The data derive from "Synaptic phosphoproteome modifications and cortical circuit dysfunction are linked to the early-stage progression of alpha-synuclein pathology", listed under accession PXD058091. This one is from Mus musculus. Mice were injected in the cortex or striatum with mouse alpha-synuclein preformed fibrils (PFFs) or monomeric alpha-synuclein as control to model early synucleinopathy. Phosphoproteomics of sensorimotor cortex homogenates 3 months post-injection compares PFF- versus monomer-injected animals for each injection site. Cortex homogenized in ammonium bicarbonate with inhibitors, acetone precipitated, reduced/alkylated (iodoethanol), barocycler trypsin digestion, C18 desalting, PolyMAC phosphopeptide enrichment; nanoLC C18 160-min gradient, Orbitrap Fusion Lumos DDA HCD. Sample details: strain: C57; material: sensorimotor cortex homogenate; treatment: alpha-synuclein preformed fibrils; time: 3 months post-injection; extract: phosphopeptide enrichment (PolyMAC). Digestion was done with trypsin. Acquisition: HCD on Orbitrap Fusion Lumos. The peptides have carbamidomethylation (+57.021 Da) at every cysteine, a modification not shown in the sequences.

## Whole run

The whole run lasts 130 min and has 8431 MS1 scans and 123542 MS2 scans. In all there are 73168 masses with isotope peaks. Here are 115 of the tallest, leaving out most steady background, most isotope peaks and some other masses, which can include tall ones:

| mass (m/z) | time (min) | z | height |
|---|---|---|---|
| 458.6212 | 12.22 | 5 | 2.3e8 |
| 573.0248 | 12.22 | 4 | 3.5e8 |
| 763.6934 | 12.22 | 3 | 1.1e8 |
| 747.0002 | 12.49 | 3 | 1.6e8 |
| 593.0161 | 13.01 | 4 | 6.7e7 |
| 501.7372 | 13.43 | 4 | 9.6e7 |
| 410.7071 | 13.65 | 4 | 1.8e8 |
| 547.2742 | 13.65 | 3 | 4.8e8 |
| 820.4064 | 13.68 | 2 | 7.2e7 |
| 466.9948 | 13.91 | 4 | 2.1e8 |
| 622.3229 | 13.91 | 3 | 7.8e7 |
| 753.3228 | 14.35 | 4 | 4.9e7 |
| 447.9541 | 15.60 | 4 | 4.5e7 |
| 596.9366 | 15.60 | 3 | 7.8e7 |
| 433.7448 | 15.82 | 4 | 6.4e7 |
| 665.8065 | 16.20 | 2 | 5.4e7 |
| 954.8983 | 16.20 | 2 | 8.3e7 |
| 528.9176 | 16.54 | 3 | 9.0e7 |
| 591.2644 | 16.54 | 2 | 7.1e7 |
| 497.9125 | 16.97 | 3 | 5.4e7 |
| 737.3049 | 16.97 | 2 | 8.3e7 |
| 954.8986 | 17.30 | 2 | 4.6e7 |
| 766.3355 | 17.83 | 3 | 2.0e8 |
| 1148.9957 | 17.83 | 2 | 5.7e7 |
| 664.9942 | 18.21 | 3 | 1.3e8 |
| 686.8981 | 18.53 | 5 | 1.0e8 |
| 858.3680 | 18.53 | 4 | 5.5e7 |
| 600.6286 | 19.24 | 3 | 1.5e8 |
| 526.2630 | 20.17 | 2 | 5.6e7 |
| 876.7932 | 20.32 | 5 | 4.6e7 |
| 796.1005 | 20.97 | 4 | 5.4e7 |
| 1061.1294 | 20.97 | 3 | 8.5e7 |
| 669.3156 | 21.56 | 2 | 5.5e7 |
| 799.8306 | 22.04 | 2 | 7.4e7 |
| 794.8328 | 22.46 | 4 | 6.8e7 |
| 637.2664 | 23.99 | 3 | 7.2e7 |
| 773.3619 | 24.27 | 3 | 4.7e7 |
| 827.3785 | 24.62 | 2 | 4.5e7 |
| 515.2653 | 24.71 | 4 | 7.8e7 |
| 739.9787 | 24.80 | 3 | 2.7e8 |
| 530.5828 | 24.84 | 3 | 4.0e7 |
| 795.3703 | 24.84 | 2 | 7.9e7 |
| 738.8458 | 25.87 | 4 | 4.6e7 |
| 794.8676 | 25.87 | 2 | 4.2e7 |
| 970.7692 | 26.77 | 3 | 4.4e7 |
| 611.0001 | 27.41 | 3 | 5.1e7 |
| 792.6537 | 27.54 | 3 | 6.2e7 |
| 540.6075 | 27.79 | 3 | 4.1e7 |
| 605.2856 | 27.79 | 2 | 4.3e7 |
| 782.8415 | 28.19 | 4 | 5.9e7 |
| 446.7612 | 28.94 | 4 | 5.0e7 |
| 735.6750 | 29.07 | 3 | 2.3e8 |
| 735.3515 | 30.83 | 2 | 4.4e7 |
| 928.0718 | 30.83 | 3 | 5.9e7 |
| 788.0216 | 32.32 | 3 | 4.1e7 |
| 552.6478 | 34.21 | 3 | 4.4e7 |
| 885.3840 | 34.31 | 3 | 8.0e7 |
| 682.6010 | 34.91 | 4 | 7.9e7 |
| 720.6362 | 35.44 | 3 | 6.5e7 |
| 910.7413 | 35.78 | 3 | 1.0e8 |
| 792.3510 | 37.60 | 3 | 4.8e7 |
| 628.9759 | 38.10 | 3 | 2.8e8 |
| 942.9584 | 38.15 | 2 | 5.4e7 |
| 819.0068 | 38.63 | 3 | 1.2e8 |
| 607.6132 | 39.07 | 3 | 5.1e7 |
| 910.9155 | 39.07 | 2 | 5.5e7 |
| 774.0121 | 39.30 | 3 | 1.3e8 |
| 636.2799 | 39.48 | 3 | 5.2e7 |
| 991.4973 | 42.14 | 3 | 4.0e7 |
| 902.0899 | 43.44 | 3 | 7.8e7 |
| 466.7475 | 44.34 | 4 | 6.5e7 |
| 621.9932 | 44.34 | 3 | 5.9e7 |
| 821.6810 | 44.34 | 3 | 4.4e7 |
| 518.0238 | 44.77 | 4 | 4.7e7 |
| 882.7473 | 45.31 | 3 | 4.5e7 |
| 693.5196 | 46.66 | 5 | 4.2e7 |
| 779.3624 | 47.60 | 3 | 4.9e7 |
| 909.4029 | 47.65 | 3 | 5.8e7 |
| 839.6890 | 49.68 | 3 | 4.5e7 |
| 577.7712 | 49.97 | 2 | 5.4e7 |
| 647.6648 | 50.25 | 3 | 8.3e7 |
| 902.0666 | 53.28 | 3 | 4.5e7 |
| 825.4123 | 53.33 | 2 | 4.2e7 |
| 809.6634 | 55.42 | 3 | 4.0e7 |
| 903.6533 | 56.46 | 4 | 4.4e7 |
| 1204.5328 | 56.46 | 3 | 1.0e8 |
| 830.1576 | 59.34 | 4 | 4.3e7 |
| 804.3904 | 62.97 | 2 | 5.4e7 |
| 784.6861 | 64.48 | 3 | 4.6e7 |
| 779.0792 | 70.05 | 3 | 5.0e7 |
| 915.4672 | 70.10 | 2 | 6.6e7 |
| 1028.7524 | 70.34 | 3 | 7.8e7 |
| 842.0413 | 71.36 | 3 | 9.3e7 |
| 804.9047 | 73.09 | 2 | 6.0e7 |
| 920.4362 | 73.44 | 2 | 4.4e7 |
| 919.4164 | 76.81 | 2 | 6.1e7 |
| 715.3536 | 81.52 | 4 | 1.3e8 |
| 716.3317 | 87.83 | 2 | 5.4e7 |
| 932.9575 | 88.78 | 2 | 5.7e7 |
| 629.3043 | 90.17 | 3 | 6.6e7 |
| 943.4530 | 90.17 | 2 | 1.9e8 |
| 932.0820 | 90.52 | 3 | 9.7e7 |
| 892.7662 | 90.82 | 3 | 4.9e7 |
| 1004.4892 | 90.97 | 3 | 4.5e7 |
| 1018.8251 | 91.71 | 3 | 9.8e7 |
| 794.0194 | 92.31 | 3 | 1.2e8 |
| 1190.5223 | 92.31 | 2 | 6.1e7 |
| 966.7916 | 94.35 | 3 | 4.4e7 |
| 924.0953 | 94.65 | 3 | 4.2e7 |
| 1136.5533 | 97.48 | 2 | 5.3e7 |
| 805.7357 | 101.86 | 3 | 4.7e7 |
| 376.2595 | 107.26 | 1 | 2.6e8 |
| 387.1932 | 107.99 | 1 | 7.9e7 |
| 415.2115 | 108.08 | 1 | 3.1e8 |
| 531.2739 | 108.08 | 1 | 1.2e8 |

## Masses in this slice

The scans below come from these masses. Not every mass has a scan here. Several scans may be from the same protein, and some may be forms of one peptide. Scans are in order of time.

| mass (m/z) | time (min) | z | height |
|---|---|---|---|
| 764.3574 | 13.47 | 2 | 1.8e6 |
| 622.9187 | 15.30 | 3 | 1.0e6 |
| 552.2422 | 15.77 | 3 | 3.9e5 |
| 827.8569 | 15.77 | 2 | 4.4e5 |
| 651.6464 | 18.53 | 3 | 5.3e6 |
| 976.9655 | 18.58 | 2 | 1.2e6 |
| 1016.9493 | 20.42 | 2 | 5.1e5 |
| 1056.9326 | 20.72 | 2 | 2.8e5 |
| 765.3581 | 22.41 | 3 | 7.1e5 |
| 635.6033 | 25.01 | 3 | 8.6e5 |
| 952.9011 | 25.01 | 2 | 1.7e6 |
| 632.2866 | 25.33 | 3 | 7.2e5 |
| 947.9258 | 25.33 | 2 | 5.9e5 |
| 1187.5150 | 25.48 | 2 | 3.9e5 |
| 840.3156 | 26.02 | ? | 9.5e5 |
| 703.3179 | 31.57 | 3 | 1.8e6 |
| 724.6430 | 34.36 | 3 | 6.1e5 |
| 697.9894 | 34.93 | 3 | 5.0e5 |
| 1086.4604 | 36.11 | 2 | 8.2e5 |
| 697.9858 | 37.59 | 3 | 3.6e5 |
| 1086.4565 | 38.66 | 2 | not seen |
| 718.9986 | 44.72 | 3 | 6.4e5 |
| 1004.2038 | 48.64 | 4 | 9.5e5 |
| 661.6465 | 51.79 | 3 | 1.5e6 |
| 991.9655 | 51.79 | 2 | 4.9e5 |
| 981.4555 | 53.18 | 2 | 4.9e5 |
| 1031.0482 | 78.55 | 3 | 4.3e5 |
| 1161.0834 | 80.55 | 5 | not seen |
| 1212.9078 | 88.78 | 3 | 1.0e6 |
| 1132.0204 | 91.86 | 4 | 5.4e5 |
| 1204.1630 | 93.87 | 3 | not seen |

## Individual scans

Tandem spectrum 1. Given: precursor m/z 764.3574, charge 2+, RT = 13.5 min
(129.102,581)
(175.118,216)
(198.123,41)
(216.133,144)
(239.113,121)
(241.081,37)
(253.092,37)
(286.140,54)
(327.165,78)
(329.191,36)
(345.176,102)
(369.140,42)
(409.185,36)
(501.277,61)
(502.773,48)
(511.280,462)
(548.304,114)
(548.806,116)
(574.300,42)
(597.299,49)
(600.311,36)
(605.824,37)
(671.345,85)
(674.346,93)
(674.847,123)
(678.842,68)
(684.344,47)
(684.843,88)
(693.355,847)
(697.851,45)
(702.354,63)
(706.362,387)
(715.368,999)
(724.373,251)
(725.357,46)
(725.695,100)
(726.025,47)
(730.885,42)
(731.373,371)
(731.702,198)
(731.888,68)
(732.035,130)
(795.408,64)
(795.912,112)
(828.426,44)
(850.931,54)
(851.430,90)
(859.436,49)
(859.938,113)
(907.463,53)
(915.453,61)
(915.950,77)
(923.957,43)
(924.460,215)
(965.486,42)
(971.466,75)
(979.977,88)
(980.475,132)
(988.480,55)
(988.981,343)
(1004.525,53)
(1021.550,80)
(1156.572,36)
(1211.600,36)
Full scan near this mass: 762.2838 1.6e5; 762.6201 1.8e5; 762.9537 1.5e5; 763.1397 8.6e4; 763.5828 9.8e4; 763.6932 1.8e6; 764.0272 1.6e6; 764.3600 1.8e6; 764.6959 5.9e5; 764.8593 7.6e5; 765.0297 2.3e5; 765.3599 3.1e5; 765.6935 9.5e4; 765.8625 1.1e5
Explained peaks:
y1: 175.118
y3: 329.191
y6: 600.311
y7: 671.345
y10: 1021.550
y10++: 511.280
b2: 239.113
y9-NH3: 907.463
y10-NH3: 1004.525
b4-H3PO4: 409.185
precursor-H3PO4++: 715.368
Shortlist:
  THTS(+79.97)PPRAPSSPGR (confidence 0.75)
  THT(+79.97)SPPRAPSSPGR (confidence 0.10)
  T(+79.97)HTSPPRAPSSPGR (confidence 0.05)

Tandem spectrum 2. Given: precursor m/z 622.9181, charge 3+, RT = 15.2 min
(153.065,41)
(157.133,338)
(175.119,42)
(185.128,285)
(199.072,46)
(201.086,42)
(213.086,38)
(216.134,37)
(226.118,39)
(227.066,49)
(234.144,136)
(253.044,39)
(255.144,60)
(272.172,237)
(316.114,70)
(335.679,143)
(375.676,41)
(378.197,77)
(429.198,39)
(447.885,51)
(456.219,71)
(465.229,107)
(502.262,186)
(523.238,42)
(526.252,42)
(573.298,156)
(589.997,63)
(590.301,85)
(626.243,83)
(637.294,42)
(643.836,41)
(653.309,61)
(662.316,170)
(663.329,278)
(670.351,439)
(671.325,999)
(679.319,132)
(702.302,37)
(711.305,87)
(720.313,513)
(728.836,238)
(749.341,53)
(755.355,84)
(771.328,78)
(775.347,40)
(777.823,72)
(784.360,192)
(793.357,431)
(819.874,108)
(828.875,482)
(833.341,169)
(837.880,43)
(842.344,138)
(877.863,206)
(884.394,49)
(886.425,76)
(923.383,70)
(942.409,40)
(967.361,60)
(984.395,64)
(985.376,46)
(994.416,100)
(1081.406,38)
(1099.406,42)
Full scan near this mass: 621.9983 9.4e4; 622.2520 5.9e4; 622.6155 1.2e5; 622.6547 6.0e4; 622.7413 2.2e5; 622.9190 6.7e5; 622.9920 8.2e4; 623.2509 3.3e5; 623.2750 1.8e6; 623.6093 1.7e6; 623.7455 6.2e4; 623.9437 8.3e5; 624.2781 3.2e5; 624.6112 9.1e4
Explained peaks:
y1: 175.119
y2: 272.172
y4: 502.262
y5: 573.298
y6: 670.351
y6++: 335.679
y2-NH3: 255.144
b2-H2O: 226.118
b9-H3PO4: 985.376
b10-H3PO4: 1099.406
a2: 216.134
Shortlist:
  DKDSS(+79.97)EPDENPATEPR (confidence 0.75)
  DKDS(+79.97)SEPDENPATEPR (confidence 0.15)

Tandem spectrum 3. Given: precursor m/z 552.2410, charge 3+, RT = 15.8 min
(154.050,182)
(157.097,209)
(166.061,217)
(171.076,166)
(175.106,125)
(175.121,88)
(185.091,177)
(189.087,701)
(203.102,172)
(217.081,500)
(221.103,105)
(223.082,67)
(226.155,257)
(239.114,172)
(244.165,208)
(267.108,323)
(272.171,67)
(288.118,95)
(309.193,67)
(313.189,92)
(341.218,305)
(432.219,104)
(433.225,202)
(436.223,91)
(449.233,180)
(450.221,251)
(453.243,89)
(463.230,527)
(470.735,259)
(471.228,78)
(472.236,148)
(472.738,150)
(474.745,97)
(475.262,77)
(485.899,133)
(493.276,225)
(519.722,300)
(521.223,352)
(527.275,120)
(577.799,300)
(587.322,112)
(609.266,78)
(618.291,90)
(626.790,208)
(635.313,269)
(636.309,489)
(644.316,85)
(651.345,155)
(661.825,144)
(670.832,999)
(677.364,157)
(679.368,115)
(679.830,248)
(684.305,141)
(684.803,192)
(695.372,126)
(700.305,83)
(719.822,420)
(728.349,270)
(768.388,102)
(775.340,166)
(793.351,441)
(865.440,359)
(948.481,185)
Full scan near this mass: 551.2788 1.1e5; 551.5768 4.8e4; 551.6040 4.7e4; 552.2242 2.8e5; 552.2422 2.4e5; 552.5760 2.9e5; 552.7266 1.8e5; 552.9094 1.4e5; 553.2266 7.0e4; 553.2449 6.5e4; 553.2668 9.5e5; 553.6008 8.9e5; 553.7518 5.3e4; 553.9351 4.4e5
Explained peaks:
y1: 175.121
y3: 432.219
y5: 618.291
y8++: 519.722
y10++: 626.790
y11++: 684.305
y12++: 719.822
b2: 217.081
b3: 288.118
y8-H3PO4++: 470.735
y9-H3PO4++: 527.275
y10-H3PO4++: 577.799
y11-H3PO4++: 635.313
y12-H3PO4++: 670.832
y13-H2O++: 775.340
a2: 189.087
y11++ isotope: 684.803
Shortlist:
  SEADTLPRS(+79.97)GEQER (confidence 0.99)

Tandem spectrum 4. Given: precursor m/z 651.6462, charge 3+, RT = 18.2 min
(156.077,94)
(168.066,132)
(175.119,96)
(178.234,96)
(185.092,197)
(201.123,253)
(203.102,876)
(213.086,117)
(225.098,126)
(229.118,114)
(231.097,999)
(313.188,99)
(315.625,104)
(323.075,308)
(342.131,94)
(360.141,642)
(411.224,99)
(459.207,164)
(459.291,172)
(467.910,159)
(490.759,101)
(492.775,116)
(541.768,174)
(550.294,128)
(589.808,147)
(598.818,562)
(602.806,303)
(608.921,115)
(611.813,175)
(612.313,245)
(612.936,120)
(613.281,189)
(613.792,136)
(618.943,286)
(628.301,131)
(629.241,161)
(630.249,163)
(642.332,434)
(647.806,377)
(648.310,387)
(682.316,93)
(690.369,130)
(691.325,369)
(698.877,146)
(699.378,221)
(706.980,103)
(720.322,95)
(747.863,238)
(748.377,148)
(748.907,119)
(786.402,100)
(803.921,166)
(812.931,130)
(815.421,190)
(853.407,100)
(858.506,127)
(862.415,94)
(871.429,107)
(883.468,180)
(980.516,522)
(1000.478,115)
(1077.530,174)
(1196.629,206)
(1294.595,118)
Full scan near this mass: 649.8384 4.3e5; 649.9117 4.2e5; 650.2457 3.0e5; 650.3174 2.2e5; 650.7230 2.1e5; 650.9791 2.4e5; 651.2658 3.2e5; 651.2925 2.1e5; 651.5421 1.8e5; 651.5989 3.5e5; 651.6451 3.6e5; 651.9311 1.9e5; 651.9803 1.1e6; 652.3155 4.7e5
Explained peaks:
y4: 459.291
y8: 858.506
y10++: 541.768
y12: 1294.595
y12++: 647.806
y13++: 691.325
y14++: 747.863
b2: 231.097
b3: 360.141
b4: 459.207
y10-H3PO4++: 492.775
y11-H3PO4++: 550.294
y12-H3PO4: 1196.629
y12-H3PO4++: 598.818
y13-H3PO4++: 642.332
y13-H2O++: 682.316
y14-H3PO4++: 698.877
y16-H3PO4++: 812.931
b2-H2O: 213.086
b3-H2O: 342.131
b8-H2O: 853.407
a2: 203.102
SP internal: 185.092
LS internal: 201.123
EV internal: 229.118
PSK internal: 313.188
y12++ isotope: 648.310
y14-H3PO4++ isotope: 699.378
Shortlist:
  TEEVLSPDGS(+79.97)PSKSPSKK (confidence 0.95)

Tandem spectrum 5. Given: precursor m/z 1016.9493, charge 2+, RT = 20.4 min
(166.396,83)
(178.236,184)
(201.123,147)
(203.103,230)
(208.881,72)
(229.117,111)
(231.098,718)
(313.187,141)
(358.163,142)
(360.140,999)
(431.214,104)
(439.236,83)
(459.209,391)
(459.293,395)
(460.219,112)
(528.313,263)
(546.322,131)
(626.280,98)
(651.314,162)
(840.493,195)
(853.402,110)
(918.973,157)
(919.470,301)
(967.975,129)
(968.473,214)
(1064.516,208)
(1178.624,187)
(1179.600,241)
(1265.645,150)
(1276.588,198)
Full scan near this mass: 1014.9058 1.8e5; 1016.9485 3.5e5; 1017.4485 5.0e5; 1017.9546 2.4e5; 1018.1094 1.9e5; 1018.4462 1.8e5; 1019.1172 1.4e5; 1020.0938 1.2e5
Compared with scan 4, the neutral mass is about 79.97 Da heavier. Shared peaks include scan 4's b2, b3, b4 and y4.
Explained peaks:
y4: 459.293
b2: 231.098
b3: 360.140
b4: 459.209
y5-H3PO4: 528.313
y8-H3PO4: 840.493
y10-H3PO4: 1064.516
y12-H3PO4: 1276.588
b8-H2O: 853.402
a2: 203.103
a4: 431.214
LS internal: 201.123
EV internal: 229.117
PSK internal: 313.187
EEV internal: 358.163
Shortlist:
  TEEVLSPDGS(+79.97)PSKS(+79.97)PSKK (confidence 0.70)
  TEEVLSPDGS(+79.97)PS(+79.97)KSPSKK (confidence 0.15)

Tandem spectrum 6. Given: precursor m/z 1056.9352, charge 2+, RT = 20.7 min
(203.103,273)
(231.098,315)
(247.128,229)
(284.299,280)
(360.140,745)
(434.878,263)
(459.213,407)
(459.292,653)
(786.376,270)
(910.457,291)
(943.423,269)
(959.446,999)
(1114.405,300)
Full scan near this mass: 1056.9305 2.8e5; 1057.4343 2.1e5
Explained peaks:
y4: 459.292
b2: 231.098
b3: 360.140
b4: 459.213
a2: 203.103
Shortlist:
  TEEVLS(+79.97)PDGS(+79.97)PSKS(+79.97)PSKK (confidence 0.25)
  TEEVLSPDGS(+79.97)PS(+79.97)KS(+79.97)PSKK (confidence 0.15)
  TEEVLS(+79.97)PDGSPS(+79.97)KS(+79.97)PSKK (confidence 0.15)

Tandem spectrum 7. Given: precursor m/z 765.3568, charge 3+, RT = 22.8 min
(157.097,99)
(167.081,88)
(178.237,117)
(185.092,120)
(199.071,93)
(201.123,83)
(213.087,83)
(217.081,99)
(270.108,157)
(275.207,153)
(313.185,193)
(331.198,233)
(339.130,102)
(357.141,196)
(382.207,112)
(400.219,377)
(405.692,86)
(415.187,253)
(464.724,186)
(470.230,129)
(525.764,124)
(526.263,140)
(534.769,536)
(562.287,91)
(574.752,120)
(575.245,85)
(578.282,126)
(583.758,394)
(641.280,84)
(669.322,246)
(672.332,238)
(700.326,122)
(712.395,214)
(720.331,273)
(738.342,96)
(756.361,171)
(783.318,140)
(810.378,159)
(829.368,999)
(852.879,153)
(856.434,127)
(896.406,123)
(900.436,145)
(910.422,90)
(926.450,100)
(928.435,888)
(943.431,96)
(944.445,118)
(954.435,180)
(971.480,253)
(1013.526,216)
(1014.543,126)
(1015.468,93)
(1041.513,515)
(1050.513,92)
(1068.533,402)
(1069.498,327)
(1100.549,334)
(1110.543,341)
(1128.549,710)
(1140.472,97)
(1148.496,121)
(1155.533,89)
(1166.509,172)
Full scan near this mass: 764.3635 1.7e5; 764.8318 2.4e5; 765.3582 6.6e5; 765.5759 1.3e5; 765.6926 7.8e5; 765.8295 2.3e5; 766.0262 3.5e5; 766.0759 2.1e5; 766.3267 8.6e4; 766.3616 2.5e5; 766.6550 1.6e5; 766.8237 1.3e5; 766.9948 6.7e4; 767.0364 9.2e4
Explained peaks:
y3: 331.198
y7: 810.378
y7++: 405.692
y9: 954.435
y11: 1166.509
y11++: 583.758
b2: 185.092
b4: 470.230
b6: 700.326
b7: 829.368
b7++: 415.187
b8: 928.435
b8++: 464.724
b9: 1041.513
b10: 1128.549
y3-H2O: 313.185
y4-H3PO4: 400.219
y7-H3PO4: 712.395
y10-H3PO4: 971.480
y11-H3PO4: 1068.533
y11-H2O: 1148.496
y11-H3PO4++: 534.769
y11-H2O++: 574.752
y11-NH3++: 575.245
y12-H3PO4++: 578.282
b2-H2O: 167.081
b8-H2O: 910.422
b10-H2O: 1110.543
a2: 157.097
a6: 672.332
a9: 1013.526
LS internal: 201.123
PD internal: 213.087
PDG internal: 270.108
SPDG internal: 357.141
Shortlist:
  SPERTEEVLSPDGSPSKS(+79.97)PSK (confidence 0.80)
  SPERTEEVLSPDGSPSKSPS(+79.97)K (confidence 0.15)

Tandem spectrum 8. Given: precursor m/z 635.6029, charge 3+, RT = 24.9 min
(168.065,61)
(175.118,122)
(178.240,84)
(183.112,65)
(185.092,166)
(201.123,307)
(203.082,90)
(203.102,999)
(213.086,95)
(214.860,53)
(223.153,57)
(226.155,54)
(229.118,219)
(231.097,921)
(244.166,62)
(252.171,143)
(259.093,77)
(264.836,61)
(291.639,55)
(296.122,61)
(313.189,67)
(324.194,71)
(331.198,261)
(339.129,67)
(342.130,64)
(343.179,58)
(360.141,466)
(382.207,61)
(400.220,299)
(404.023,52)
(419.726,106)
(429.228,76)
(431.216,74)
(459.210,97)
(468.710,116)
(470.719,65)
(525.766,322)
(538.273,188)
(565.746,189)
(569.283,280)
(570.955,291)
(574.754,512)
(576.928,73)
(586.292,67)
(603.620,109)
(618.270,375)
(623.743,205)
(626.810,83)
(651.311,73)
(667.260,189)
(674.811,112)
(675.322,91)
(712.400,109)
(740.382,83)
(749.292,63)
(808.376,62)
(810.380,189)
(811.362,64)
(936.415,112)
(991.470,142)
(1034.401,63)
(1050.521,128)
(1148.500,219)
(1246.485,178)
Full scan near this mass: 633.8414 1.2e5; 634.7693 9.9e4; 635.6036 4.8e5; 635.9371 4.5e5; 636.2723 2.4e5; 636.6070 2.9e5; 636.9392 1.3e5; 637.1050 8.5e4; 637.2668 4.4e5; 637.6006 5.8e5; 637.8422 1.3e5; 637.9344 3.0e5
Compared with scan 4, this peptide measures about 48.13 Da lighter. Shared peaks include that scan's b2, b3 and b4. Shifted by that mass, divided by the ion's charge: that scan's y8 to 810.380 (y7 here), y12 to 1246.485 (y11 here), y12++ to 623.743 (y11++ here), y13++ to 667.260 (y12++ here).
Explained peaks:
y3: 331.198
y7: 810.380
y9: 1034.401
y11: 1246.485
y11++: 623.743
y12++: 667.260
b2: 231.097
b3: 360.141
b4: 459.210
y3-H2O: 313.189
y4-H3PO4: 400.220
y7-H3PO4: 712.400
y9-H3PO4: 936.415
y9-H3PO4++: 468.710
y11-H3PO4: 1148.500
y11-H3PO4++: 574.754
y12-H3PO4++: 618.270
y13-H3PO4++: 674.811
b2-H2O: 213.086
b3-H2O: 342.130
a2: 203.102
a4: 431.216
LS-H2O internal: 183.112
SP internal: 185.092
LS internal: 201.123
EV internal: 229.118
EE internal: 259.093
Shortlist:
  TEEVLSPDGS(+79.97)PSKS(+79.97)PSK (confidence 0.90)
  TEEVLSPDGS(+79.97)PSKSPS(+79.97)K (confidence 0.05)

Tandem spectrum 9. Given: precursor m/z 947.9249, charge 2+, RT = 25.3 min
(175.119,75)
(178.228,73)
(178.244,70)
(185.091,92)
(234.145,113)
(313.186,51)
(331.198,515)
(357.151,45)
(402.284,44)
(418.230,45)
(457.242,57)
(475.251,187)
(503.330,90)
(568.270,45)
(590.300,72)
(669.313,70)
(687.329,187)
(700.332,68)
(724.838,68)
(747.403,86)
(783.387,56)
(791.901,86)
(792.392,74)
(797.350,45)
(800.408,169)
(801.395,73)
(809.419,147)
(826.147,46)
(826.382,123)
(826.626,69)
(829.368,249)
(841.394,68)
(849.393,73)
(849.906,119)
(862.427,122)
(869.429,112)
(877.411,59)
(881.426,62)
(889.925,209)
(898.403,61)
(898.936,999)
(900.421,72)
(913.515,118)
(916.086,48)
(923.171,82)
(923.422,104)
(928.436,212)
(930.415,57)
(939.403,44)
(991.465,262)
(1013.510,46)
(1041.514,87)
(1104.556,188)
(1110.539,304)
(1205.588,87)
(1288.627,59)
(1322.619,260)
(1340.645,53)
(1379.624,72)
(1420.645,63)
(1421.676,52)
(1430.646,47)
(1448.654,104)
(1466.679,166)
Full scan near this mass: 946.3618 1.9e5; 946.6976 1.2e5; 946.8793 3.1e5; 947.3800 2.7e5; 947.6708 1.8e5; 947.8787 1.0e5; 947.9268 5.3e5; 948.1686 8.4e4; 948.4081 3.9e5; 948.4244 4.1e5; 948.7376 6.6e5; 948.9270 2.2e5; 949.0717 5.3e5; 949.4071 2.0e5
Explained peaks:
y2: 234.145
y3: 331.198
y4: 418.230
y5: 475.251
y7: 687.329
b2: 185.091
b6: 700.332
b7: 829.368
b8: 928.436
b9: 1041.514
y3-H2O: 313.186
y5-H2O: 457.242
y7-H2O: 669.313
y9-H3PO4: 869.429
b10-H3PO4: 1110.539
b12-H3PO4: 1322.619
b14-H3PO4: 1466.679
precursor-H3PO4++: 898.936
precursor-NH3++: 939.403
Shortlist:
  SPERTEEVLS(+79.97)PDGSPSK (confidence 0.99)

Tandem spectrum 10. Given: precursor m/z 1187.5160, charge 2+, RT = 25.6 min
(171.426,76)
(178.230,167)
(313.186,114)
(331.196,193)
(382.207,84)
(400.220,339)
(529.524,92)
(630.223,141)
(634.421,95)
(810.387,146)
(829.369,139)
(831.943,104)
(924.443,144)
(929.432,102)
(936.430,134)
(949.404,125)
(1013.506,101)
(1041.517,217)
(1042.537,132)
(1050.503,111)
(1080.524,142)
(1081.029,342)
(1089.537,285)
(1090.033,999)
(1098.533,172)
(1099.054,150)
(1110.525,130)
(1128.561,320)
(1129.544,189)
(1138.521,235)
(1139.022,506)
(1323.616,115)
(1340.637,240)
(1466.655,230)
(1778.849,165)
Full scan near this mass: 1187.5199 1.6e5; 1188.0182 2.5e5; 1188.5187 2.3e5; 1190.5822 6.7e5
Relative to scan 8, the neutral mass is about 469.23 Da heavier. Recurring here: that scan's y3 and y7. Moved by the same mass: that scan's b3 to 829.369 (b7 here).
Explained peaks:
y3: 331.196
y7: 810.387
b7: 829.369
b9: 1041.517
b10: 1128.561
b12: 1340.637
y3-H2O: 313.186
y4-H3PO4: 400.220
y9-H3PO4: 936.430
b10-H2O: 1110.525
b12-NH3: 1323.616
b14-H3PO4: 1466.655
b17-H3PO4: 1778.849
precursor-H3PO4++: 1138.521
precursor-H3PO4++ isotope: 1139.022
Shortlist:
  SPERTEEVLSPDGS(+79.97)PSKS(+79.97)PSK (confidence 0.80)

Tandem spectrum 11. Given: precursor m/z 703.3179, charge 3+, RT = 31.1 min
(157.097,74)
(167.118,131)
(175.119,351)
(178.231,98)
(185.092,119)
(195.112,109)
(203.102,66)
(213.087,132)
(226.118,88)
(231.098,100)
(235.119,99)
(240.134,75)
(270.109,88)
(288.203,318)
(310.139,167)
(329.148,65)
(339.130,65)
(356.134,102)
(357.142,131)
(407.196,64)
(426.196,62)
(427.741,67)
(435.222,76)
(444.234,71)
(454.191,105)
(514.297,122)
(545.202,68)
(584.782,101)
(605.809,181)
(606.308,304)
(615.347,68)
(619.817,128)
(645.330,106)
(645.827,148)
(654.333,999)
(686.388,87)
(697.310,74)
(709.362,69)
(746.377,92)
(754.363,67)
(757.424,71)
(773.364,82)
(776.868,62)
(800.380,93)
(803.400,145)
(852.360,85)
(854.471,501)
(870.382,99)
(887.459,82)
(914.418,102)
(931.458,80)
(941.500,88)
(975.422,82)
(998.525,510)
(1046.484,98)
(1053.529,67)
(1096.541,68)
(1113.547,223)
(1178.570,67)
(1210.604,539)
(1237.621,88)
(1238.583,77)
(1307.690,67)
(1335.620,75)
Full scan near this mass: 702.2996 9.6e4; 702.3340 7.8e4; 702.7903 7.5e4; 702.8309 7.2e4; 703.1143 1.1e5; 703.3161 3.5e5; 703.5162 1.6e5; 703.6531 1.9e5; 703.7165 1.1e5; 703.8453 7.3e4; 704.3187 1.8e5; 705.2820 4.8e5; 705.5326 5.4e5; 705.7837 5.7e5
Explained peaks:
y1: 175.119
y8: 887.459
y8++: 444.234
y12: 1335.620
b8: 773.364
y8-H2O++: 435.222
y10-H3PO4: 1053.529
y12-H3PO4: 1237.621
b6-H2O: 545.202
precursor-H2O+++: 697.310
Shortlist:
  M(+15.99)GPSSSPIPSPS(+79.97)PSPTDSKR (confidence 0.40)
  M(+15.99)GPSSSPIPS(+79.97)PSPSPTDSKR (confidence 0.15)

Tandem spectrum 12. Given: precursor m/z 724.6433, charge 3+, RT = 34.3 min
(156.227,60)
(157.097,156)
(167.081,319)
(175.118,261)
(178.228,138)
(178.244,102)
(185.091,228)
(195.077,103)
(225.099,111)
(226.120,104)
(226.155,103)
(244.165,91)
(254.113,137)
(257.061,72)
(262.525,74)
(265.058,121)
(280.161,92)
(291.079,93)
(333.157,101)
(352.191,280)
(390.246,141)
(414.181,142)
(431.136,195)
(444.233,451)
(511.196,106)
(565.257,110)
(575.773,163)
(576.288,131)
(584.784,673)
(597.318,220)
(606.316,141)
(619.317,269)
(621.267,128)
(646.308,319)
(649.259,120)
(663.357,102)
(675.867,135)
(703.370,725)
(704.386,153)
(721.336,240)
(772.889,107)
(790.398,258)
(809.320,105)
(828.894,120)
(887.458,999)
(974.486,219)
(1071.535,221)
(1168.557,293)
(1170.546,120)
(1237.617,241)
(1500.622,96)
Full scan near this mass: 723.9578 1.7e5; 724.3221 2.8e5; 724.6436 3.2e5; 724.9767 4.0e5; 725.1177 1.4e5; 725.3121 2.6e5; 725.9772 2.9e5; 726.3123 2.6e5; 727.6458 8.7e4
Explained peaks:
y1: 175.118
y3: 390.246
y5: 606.316
y6: 703.370
y6++: 352.191
y7: 790.398
y8: 887.458
y8++: 444.233
y9: 974.486
y10: 1071.535
y12-H3PO4: 1237.617
y12-H3PO4++: 619.317
y13-H3PO4++: 675.867
PS-CO internal: 157.097
PS-H2O internal: 167.081
PS internal: 185.091
S(+79.97)P internal: 265.058
PSSS(+79.97)PI internal: 649.259
Shortlist:
  MGPSSS(+79.97)PIPS(+79.97)PSPSPTDSKR (confidence 0.60)
  MGPSS(+79.97)SPIPS(+79.97)PSPSPTDSKR (confidence 0.20)
  MGPS(+79.97)SSPIPS(+79.97)PSPSPTDSKR (confidence 0.15)

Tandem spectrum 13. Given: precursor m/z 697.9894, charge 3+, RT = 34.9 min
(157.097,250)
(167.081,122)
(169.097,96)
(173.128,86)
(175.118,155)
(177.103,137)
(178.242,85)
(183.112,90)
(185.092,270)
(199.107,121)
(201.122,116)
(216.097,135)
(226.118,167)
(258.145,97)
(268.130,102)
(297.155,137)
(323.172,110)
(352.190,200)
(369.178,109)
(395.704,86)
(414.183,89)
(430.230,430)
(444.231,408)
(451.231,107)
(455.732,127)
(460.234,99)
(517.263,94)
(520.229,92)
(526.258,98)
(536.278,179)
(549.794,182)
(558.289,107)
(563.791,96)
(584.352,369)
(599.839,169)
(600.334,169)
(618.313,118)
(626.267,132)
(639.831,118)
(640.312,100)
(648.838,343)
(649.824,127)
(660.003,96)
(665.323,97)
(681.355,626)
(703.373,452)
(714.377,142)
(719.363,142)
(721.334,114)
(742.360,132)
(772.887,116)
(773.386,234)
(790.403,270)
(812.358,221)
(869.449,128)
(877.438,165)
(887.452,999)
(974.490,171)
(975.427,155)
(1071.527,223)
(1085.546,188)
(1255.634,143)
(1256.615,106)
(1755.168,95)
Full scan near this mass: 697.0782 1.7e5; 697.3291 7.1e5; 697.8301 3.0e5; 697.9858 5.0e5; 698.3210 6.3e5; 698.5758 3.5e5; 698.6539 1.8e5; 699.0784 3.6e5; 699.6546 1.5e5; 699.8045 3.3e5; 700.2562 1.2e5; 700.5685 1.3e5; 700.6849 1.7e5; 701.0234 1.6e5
Explained peaks:
y1: 175.118
y6: 703.373
y6++: 352.190
y7: 790.403
y7++: 395.704
y8: 887.452
y8++: 444.231
y9: 974.490
y10: 1071.527
y10++: 536.278
y12: 1255.634
y7-NH3: 773.386
y8-H2O: 869.449
b7-H3PO4: 626.267
precursor-H3PO4+++: 665.323
PSPS internal: 369.178
Shortlist:
  MGPSSS(+79.97)PIPSPSPSPTDSKR (confidence 0.55)
  MGPSS(+79.97)SPIPSPSPSPTDSKR (confidence 0.15)
  MGPS(+79.97)SSPIPSPSPSPTDSKR (confidence 0.15)

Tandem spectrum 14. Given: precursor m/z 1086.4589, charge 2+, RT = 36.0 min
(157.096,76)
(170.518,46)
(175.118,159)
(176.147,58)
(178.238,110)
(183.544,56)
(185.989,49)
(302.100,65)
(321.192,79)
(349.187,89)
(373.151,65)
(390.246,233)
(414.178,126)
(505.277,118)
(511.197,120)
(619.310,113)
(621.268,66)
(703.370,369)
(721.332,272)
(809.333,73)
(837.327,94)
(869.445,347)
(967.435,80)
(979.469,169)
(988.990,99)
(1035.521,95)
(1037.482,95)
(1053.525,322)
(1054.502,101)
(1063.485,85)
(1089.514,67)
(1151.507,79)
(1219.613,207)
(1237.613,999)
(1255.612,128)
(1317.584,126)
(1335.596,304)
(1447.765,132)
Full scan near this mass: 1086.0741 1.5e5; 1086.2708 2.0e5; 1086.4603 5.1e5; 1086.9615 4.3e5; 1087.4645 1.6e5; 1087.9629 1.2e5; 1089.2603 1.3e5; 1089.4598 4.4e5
Explained peaks:
y1: 175.118
y3: 390.246
y4: 505.277
y6: 703.370
y8: 967.435
y10: 1151.507
y12: 1335.596
b4: 373.151
b8: 837.327
y8-H3PO4: 869.445
y10-H3PO4: 1053.525
y12-H3PO4: 1237.613
y12-H2O: 1317.584
y12-H3PO4++: 619.310
y14-H3PO4: 1447.765
precursor-H3PO4++: 1037.482
Shortlist:
  MGPSSS(+79.97)PIPSPSPS(+79.97)PTDSKR (confidence 0.60)
  MGPSS(+79.97)SPIPSPSPS(+79.97)PTDSKR (confidence 0.20)
  MGPS(+79.97)SSPIPSPSPS(+79.97)PTDSKR (confidence 0.10)

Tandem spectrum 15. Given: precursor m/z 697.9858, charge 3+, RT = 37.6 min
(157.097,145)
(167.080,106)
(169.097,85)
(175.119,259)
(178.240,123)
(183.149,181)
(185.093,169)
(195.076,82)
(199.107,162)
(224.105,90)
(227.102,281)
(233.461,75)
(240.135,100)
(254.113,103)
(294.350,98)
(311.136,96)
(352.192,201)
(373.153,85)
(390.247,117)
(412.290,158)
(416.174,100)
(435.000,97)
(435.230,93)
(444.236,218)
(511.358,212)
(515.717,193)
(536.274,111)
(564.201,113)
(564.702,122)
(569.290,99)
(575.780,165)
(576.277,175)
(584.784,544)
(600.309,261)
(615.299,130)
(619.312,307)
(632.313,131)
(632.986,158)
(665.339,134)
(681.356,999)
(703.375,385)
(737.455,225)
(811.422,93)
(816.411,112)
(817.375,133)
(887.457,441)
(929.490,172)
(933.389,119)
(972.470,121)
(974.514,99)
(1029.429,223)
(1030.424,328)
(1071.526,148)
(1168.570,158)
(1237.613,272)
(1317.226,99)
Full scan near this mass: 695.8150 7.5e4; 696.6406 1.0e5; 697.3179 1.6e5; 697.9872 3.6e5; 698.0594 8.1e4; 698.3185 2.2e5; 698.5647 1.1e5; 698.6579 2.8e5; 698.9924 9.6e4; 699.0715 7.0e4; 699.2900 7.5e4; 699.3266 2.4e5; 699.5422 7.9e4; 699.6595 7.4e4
Explained peaks:
y1: 175.119
y3: 390.247
y6: 703.375
y6++: 352.192
y8: 887.457
y8++: 444.236
y10: 1071.526
y10++: 536.274
b4: 373.153
y8-H2O++: 435.230
y12-H3PO4: 1237.613
y12-H3PO4++: 619.312
y16-H3PO4++: 811.422
PSSSPI internal: 569.290
Shortlist:
  MGPSSSPIPS(+79.97)PSPSPTDSKR (confidence 0.90)

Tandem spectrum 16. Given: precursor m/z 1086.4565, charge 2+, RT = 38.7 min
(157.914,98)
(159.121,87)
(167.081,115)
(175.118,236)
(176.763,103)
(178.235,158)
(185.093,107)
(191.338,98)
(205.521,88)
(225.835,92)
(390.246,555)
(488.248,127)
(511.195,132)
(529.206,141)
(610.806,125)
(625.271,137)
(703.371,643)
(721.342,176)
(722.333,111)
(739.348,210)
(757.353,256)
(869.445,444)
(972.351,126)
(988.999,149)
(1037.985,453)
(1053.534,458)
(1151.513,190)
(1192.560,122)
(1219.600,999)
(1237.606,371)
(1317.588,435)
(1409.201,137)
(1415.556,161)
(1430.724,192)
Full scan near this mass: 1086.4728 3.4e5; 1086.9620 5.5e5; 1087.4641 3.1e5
Against scan 15, this peptide measures about 79.96 Da heavier. Recurring here: that scan's y1, y3 and y6. Moved by the same mass: scan 15's y10 to 1151.513.
Explained peaks:
y1: 175.118
y3: 390.246
y6: 703.371
y10: 1151.513
y12: 1415.556
b8: 757.353
y4-NH3: 488.248
y8-H3PO4: 869.445
y10-H3PO4: 1053.534
y12-H3PO4: 1317.588
b6-H2O: 529.206
b8-H2O: 739.348
PS-H2O internal: 167.081
PS internal: 185.093
Shortlist:
  MGPSSSPIPS(+79.97)PSPS(+79.97)PTDSKR (confidence 0.90)

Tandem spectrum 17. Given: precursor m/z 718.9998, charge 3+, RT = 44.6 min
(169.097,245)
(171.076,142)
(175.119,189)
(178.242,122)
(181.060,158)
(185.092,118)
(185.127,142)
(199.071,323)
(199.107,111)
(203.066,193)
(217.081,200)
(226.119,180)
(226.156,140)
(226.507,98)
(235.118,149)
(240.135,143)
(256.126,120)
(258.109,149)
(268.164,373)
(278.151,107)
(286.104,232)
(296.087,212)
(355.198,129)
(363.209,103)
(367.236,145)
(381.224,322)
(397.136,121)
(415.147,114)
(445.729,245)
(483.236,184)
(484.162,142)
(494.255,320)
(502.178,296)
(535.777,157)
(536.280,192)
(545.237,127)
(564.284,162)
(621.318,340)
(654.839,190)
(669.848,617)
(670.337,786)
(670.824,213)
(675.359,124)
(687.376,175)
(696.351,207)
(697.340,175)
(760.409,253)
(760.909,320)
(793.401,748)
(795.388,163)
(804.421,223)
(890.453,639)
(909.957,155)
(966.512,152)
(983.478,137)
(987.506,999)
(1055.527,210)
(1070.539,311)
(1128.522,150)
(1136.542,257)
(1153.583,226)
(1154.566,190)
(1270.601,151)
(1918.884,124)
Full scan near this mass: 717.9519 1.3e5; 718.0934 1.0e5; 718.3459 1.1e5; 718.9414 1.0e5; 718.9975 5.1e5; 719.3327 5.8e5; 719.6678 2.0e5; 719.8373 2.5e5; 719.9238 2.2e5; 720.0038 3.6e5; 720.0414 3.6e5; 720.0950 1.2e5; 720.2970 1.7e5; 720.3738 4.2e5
Explained peaks:
y3: 381.224
y6: 696.351
y7: 793.401
y8: 890.453
y8++: 445.729
y9: 987.506
y9++: 494.255
b2: 217.081
y10-H3PO4: 1070.539
y10-H3PO4++: 535.777
b2-H2O: 199.071
b4-H2O: 415.147
b5-H2O: 502.178
SPA internal: 256.126
PAV internal: 268.164
SPAV internal: 355.198
y10-H3PO4++ isotope: 536.280
Shortlist:
  (+42.01)-SSDTSPAVVTT(+79.97)PPPPSMPHK (confidence 0.80)
  (+42.01)-SSDTS(+79.97)PAVVTTPPPPSMPHK (confidence 0.05)

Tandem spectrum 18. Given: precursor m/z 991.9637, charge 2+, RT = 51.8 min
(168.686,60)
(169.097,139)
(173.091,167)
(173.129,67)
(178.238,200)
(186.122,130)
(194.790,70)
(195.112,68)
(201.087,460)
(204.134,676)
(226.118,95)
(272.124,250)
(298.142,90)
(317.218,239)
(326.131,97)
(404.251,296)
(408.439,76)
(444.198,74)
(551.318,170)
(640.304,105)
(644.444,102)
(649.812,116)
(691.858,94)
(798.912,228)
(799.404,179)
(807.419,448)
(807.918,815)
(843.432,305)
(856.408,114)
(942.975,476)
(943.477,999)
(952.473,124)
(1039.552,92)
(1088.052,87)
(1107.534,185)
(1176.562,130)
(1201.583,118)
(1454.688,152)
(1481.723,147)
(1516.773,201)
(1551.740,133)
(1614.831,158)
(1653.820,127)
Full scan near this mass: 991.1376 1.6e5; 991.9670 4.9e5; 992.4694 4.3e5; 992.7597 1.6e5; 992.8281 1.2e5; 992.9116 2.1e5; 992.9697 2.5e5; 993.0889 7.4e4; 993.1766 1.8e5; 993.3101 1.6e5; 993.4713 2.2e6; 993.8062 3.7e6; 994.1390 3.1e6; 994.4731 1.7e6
Explained peaks:
y2: 204.134
y3: 317.218
y4: 404.251
y5: 551.318
y15++: 856.408
b2: 201.087
b3: 272.124
b10: 1107.534
y2-H2O: 186.122
y14-H3PO4: 1516.773
y15-H3PO4++: 807.419
b11-H3PO4: 1176.562
a2: 173.091
precursor-H3PO4++: 942.975
AP internal: 169.097
PP internal: 195.112
EAP internal: 298.142
y15-H3PO4++ isotope: 807.918
precursor-H3PO4++ isotope: 943.477
Shortlist:
  AEAPPLQREDS(+79.97)GTFSLGK (confidence 0.85)
  AEAPPLQREDSGT(+79.97)FSLGK (confidence 0.15)

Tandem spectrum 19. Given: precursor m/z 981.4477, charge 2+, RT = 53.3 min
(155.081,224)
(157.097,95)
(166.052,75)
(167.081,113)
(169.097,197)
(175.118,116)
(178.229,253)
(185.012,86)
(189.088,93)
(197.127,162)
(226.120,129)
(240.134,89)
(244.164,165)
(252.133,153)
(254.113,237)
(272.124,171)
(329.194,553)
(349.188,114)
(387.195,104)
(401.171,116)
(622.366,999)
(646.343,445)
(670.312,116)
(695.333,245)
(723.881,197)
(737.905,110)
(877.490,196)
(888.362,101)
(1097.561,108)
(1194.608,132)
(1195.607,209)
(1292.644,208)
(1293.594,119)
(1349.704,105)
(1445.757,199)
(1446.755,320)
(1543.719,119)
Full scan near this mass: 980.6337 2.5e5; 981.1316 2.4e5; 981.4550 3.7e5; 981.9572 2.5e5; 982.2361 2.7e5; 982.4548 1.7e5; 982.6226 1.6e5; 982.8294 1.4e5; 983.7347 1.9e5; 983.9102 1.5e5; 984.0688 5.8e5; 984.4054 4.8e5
Explained peaks:
y1: 175.118
y3: 329.194
y6: 622.366
y13++: 695.333
y15: 1543.719
b2: 189.088
b7: 670.312
y9-H3PO4: 877.490
y11-H3PO4: 1097.561
y12-H3PO4: 1194.608
y13-H3PO4++: 646.343
y15-H3PO4: 1445.757
b3-H2O: 272.124
b4-H2O: 401.171
PG internal: 155.081
PV internal: 197.127
PGP internal: 252.133
PGPP internal: 349.188
y15-H3PO4 isotope: 1446.755
Shortlist:
  STTEPGPPGYSVS(+79.97)PPVPGR (confidence 0.75)
  STTEPGPPGYS(+79.97)VSPPVPGR (confidence 0.15)

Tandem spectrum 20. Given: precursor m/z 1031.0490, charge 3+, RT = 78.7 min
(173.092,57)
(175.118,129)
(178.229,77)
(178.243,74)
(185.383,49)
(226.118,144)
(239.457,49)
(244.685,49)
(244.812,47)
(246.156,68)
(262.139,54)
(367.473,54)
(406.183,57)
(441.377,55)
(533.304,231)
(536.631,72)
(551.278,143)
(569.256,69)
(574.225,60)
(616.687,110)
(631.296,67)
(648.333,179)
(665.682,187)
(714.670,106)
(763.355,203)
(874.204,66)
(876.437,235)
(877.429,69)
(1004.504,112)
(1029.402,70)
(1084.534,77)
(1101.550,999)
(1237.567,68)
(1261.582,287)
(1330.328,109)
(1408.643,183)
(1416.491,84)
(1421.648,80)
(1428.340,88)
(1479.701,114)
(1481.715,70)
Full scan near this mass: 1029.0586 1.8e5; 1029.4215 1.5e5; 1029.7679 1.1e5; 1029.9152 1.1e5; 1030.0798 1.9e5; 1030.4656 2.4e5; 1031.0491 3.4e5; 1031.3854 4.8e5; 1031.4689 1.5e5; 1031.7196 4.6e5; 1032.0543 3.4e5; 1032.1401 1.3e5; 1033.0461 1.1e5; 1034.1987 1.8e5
Explained peaks:
y1: 175.118
y2: 246.156
y5: 533.304
y6: 648.333
y7: 763.355
y8: 876.437
y9: 1004.504
y10: 1101.550
y10++: 551.278
y11: 1261.582
y11++: 631.296
y12: 1408.643
y13: 1479.701
b2: 173.092
b7: 874.204
b11: 1428.340
b11++: 714.670
y10-NH3: 1084.534
b9-H3PO4++: 536.631
b11-H3PO4: 1330.328
b11-H3PO4++: 665.682
PQ internal: 226.118
PQLDD internal: 569.256
Shortlist:
  ATDS(+79.97)HS(+79.97)DS(+79.97)EEELAAFCPQLDDSTVAR (confidence 0.80)
  AT(+79.97)DS(+79.97)HSDS(+79.97)EEELAAFCPQLDDSTVAR (confidence 0.10)
  AT(+79.97)DSHS(+79.97)DS(+79.97)EEELAAFCPQLDDSTVAR (confidence 0.05)

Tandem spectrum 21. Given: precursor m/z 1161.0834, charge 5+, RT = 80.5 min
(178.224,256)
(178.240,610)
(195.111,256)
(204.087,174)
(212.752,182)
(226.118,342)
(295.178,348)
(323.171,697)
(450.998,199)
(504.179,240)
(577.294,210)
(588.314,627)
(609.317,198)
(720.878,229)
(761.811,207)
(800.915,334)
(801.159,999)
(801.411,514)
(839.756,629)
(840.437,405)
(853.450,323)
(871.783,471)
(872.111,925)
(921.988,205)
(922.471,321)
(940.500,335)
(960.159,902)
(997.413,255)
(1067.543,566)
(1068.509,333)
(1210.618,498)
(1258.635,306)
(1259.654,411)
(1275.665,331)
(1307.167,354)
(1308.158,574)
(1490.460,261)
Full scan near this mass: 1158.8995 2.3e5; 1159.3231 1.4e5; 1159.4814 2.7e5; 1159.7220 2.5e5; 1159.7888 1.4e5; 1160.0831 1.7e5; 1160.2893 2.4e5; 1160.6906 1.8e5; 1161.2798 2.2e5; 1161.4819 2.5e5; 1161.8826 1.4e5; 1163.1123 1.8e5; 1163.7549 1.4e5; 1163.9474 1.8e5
Explained peaks: nothing assigned
Shortlist: no peptide assigned

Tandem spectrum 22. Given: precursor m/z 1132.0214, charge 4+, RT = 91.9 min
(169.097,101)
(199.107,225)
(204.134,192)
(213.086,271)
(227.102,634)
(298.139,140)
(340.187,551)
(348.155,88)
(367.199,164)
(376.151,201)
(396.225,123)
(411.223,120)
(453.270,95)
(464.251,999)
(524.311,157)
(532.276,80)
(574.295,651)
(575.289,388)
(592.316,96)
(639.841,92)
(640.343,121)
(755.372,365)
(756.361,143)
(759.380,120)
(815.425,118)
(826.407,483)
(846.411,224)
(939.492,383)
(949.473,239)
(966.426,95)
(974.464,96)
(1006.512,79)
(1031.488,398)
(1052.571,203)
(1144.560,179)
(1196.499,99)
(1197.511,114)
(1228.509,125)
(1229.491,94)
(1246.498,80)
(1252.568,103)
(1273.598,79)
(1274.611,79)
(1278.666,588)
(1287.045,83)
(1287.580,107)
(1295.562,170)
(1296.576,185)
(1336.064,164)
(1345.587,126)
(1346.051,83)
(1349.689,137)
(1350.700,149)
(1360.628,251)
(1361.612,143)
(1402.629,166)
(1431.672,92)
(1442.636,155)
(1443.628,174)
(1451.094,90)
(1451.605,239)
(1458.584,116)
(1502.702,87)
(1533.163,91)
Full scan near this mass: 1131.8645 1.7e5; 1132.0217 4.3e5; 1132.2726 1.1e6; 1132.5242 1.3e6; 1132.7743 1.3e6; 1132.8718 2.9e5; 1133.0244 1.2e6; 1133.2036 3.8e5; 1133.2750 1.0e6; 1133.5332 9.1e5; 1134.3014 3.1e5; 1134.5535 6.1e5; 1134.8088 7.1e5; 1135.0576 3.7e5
Explained peaks:
y2: 204.134
y3: 367.199
y4: 464.251
y5: 592.316
y6: 755.372
y7: 826.407
y8: 939.492
y9: 1052.571
y11: 1278.666
y11++: 639.841
y12: 1349.689
y33+++: 1287.580
b10: 1196.499
b11: 1295.562
b12: 1442.636
y5-NH3: 575.289
b23-NH3++: 1336.064
APE internal: 298.139
PEI internal: 340.187
PDY internal: 376.151
IAPE internal: 411.223
PEII internal: 453.270
y11++ isotope: 640.343
b10 isotope: 1197.511
b11 isotope: 1296.576
y12 isotope: 1350.700
b12 isotope: 1443.628
Shortlist:
  ITDFGMCKENVFPGSTTRTFCGT(+79.97)PDYIAPEIIAYQPYGK (confidence 0.35)
  ITDFGMCKENVFPGS(+79.97)TTRTFCGTPDYIAPEIIAYQPYGK (confidence 0.20)
  ITDFGMCKENVFPGSTTRT(+79.97)FCGTPDYIAPEIIAYQPYGK (confidence 0.10)
  ITDFGMCKENVFPGST(+79.97)TRTFCGTPDYIAPEIIAYQPYGK (confidence 0.10)

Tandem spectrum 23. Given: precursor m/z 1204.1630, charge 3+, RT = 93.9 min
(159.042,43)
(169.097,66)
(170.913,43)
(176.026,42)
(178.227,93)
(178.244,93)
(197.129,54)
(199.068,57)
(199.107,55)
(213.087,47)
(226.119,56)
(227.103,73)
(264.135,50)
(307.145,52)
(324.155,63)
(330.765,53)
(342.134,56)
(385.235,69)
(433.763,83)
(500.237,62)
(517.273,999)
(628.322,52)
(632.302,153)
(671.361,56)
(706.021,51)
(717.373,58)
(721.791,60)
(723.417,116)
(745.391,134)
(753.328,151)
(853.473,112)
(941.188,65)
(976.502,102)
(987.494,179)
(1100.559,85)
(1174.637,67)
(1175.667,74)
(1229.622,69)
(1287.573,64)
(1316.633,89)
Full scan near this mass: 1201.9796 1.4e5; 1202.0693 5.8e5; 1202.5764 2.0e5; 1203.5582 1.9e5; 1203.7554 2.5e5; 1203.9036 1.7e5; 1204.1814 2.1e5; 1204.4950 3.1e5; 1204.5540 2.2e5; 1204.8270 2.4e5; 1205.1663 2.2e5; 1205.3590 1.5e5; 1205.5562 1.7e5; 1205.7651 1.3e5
Explained peaks:
y5: 517.273
y6: 632.302
y7: 745.391
y9: 987.494
y10: 1100.559
y11: 1229.622
y12: 1316.633
b2: 169.097
y5-NH3: 500.237
DP internal: 213.087
Shortlist:
  APS(+79.97)S(+79.97)DLDTDAEGDDFELLDQSELNQLDPASSR (confidence 0.30)
  APSS(+79.97)DLDT(+79.97)DAEGDDFELLDQSELNQLDPASSR (confidence 0.15)
  APS(+79.97)SDLDT(+79.97)DAEGDDFELLDQSELNQLDPASSR (confidence 0.15)
  APSS(+79.97)DLDTDAEGDDFELLDQS(+79.97)ELNQLDPASSR (confidence 0.15)

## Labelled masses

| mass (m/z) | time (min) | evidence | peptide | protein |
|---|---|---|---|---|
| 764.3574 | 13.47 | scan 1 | THTS(+79.97)PPRAPSSPGR (site uncertain) | Hepacam |
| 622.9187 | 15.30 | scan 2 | DKDSS(+79.97)EPDENPATEPR (site uncertain) | Hepacam |
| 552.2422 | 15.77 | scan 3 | SEADTLPRS(+79.97)GEQER | Hepacam |
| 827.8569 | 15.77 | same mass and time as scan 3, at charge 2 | SEADTLPRS(+79.97)GEQER | Hepacam |
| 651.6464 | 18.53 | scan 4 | TEEVLSPDGS(+79.97)PSKSPSKK | Add3 |
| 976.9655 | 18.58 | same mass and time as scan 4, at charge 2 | TEEVLSPDGS(+79.97)PSKSPSKK | Add3 |
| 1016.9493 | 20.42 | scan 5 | TEEVLSPDGS(+79.97)PSKS(+79.97)PSKK (site uncertain) | Add3 |
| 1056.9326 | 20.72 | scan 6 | TEEVLS(+79.97)PDGS(+79.97)PSKS(+79.97)PSKK (only a guess) | Add3, if the peptide is right |
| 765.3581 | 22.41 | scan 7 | SPERTEEVLSPDGSPSKS(+79.97)PSK (site uncertain) | Add3 |
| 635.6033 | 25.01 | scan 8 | TEEVLSPDGS(+79.97)PSKS(+79.97)PSK (site uncertain) | Add3 |
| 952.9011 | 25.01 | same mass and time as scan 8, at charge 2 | TEEVLSPDGS(+79.97)PSKS(+79.97)PSK (site uncertain) | Add3 |
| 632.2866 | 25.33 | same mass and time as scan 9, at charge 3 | SPERTEEVLS(+79.97)PDGSPSK | Add3 |
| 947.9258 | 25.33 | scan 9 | SPERTEEVLS(+79.97)PDGSPSK | Add3 |
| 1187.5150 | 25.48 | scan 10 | SPERTEEVLSPDGS(+79.97)PSKS(+79.97)PSK (uncertain) | Add3, if the peptide is right |
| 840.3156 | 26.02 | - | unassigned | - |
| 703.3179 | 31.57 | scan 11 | M(+15.99)GPSSSPIPSPS(+79.97)PSPTDSKR (only a guess) | Prkcg, if the peptide is right |
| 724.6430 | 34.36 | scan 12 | MGPSSS(+79.97)PIPS(+79.97)PSPSPTDSKR (site uncertain) | Prkcg |
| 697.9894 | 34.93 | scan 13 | MGPSSS(+79.97)PIPSPSPSPTDSKR (site uncertain) | Prkcg |
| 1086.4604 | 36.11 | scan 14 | MGPSSS(+79.97)PIPSPSPS(+79.97)PTDSKR (site uncertain) | Prkcg |
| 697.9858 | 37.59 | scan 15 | MGPSSSPIPS(+79.97)PSPSPTDSKR | Prkcg |
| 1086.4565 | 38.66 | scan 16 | MGPSSSPIPS(+79.97)PSPS(+79.97)PTDSKR | Prkcg |
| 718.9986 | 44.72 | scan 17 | (+42.01)-SSDTSPAVVTT(+79.97)PPPPSMPHK (site uncertain) | Add3 |
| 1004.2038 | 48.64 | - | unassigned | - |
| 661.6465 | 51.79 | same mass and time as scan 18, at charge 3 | AEAPPLQREDS(+79.97)GTFSLGK (site uncertain) | Prkra |
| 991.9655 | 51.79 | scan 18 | AEAPPLQREDS(+79.97)GTFSLGK (site uncertain) | Prkra |
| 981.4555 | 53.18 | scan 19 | STTEPGPPGYSVS(+79.97)PPVPGR (site uncertain) | Hepacam |
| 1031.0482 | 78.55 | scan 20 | ATDS(+79.97)HS(+79.97)DS(+79.97)EEELAAFCPQLDDSTVAR (site uncertain) | Retreg3 |
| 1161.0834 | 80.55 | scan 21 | unassigned | - |
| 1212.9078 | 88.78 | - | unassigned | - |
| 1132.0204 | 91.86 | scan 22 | ITDFGMCKENVFPGSTTRTFCGT(+79.97)PDYIAPEIIAYQPYGK (only a guess) | Prkcg, if the peptide is right |
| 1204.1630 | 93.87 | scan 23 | APS(+79.97)S(+79.97)DLDTDAEGDDFELLDQSELNQLDPASSR (only a guess) | Retreg3, if the peptide is right |

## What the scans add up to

- Scans 1, 2, 3 and 19: 4 peptides of Hepatic and glial cell adhesion molecule (Hepacam, Q640R3). These scans cover residues 293-306, 317-351 and 376-389 of its 418 residues.
- Scans 4, 5, 7, 8, 9 and 17: 5 peptides of Gamma-adducin (Add3, Q9QYB5). These scans cover residues 2-21 and 664-685 of its 706 residues. Scans 6 and 10 may belong here too.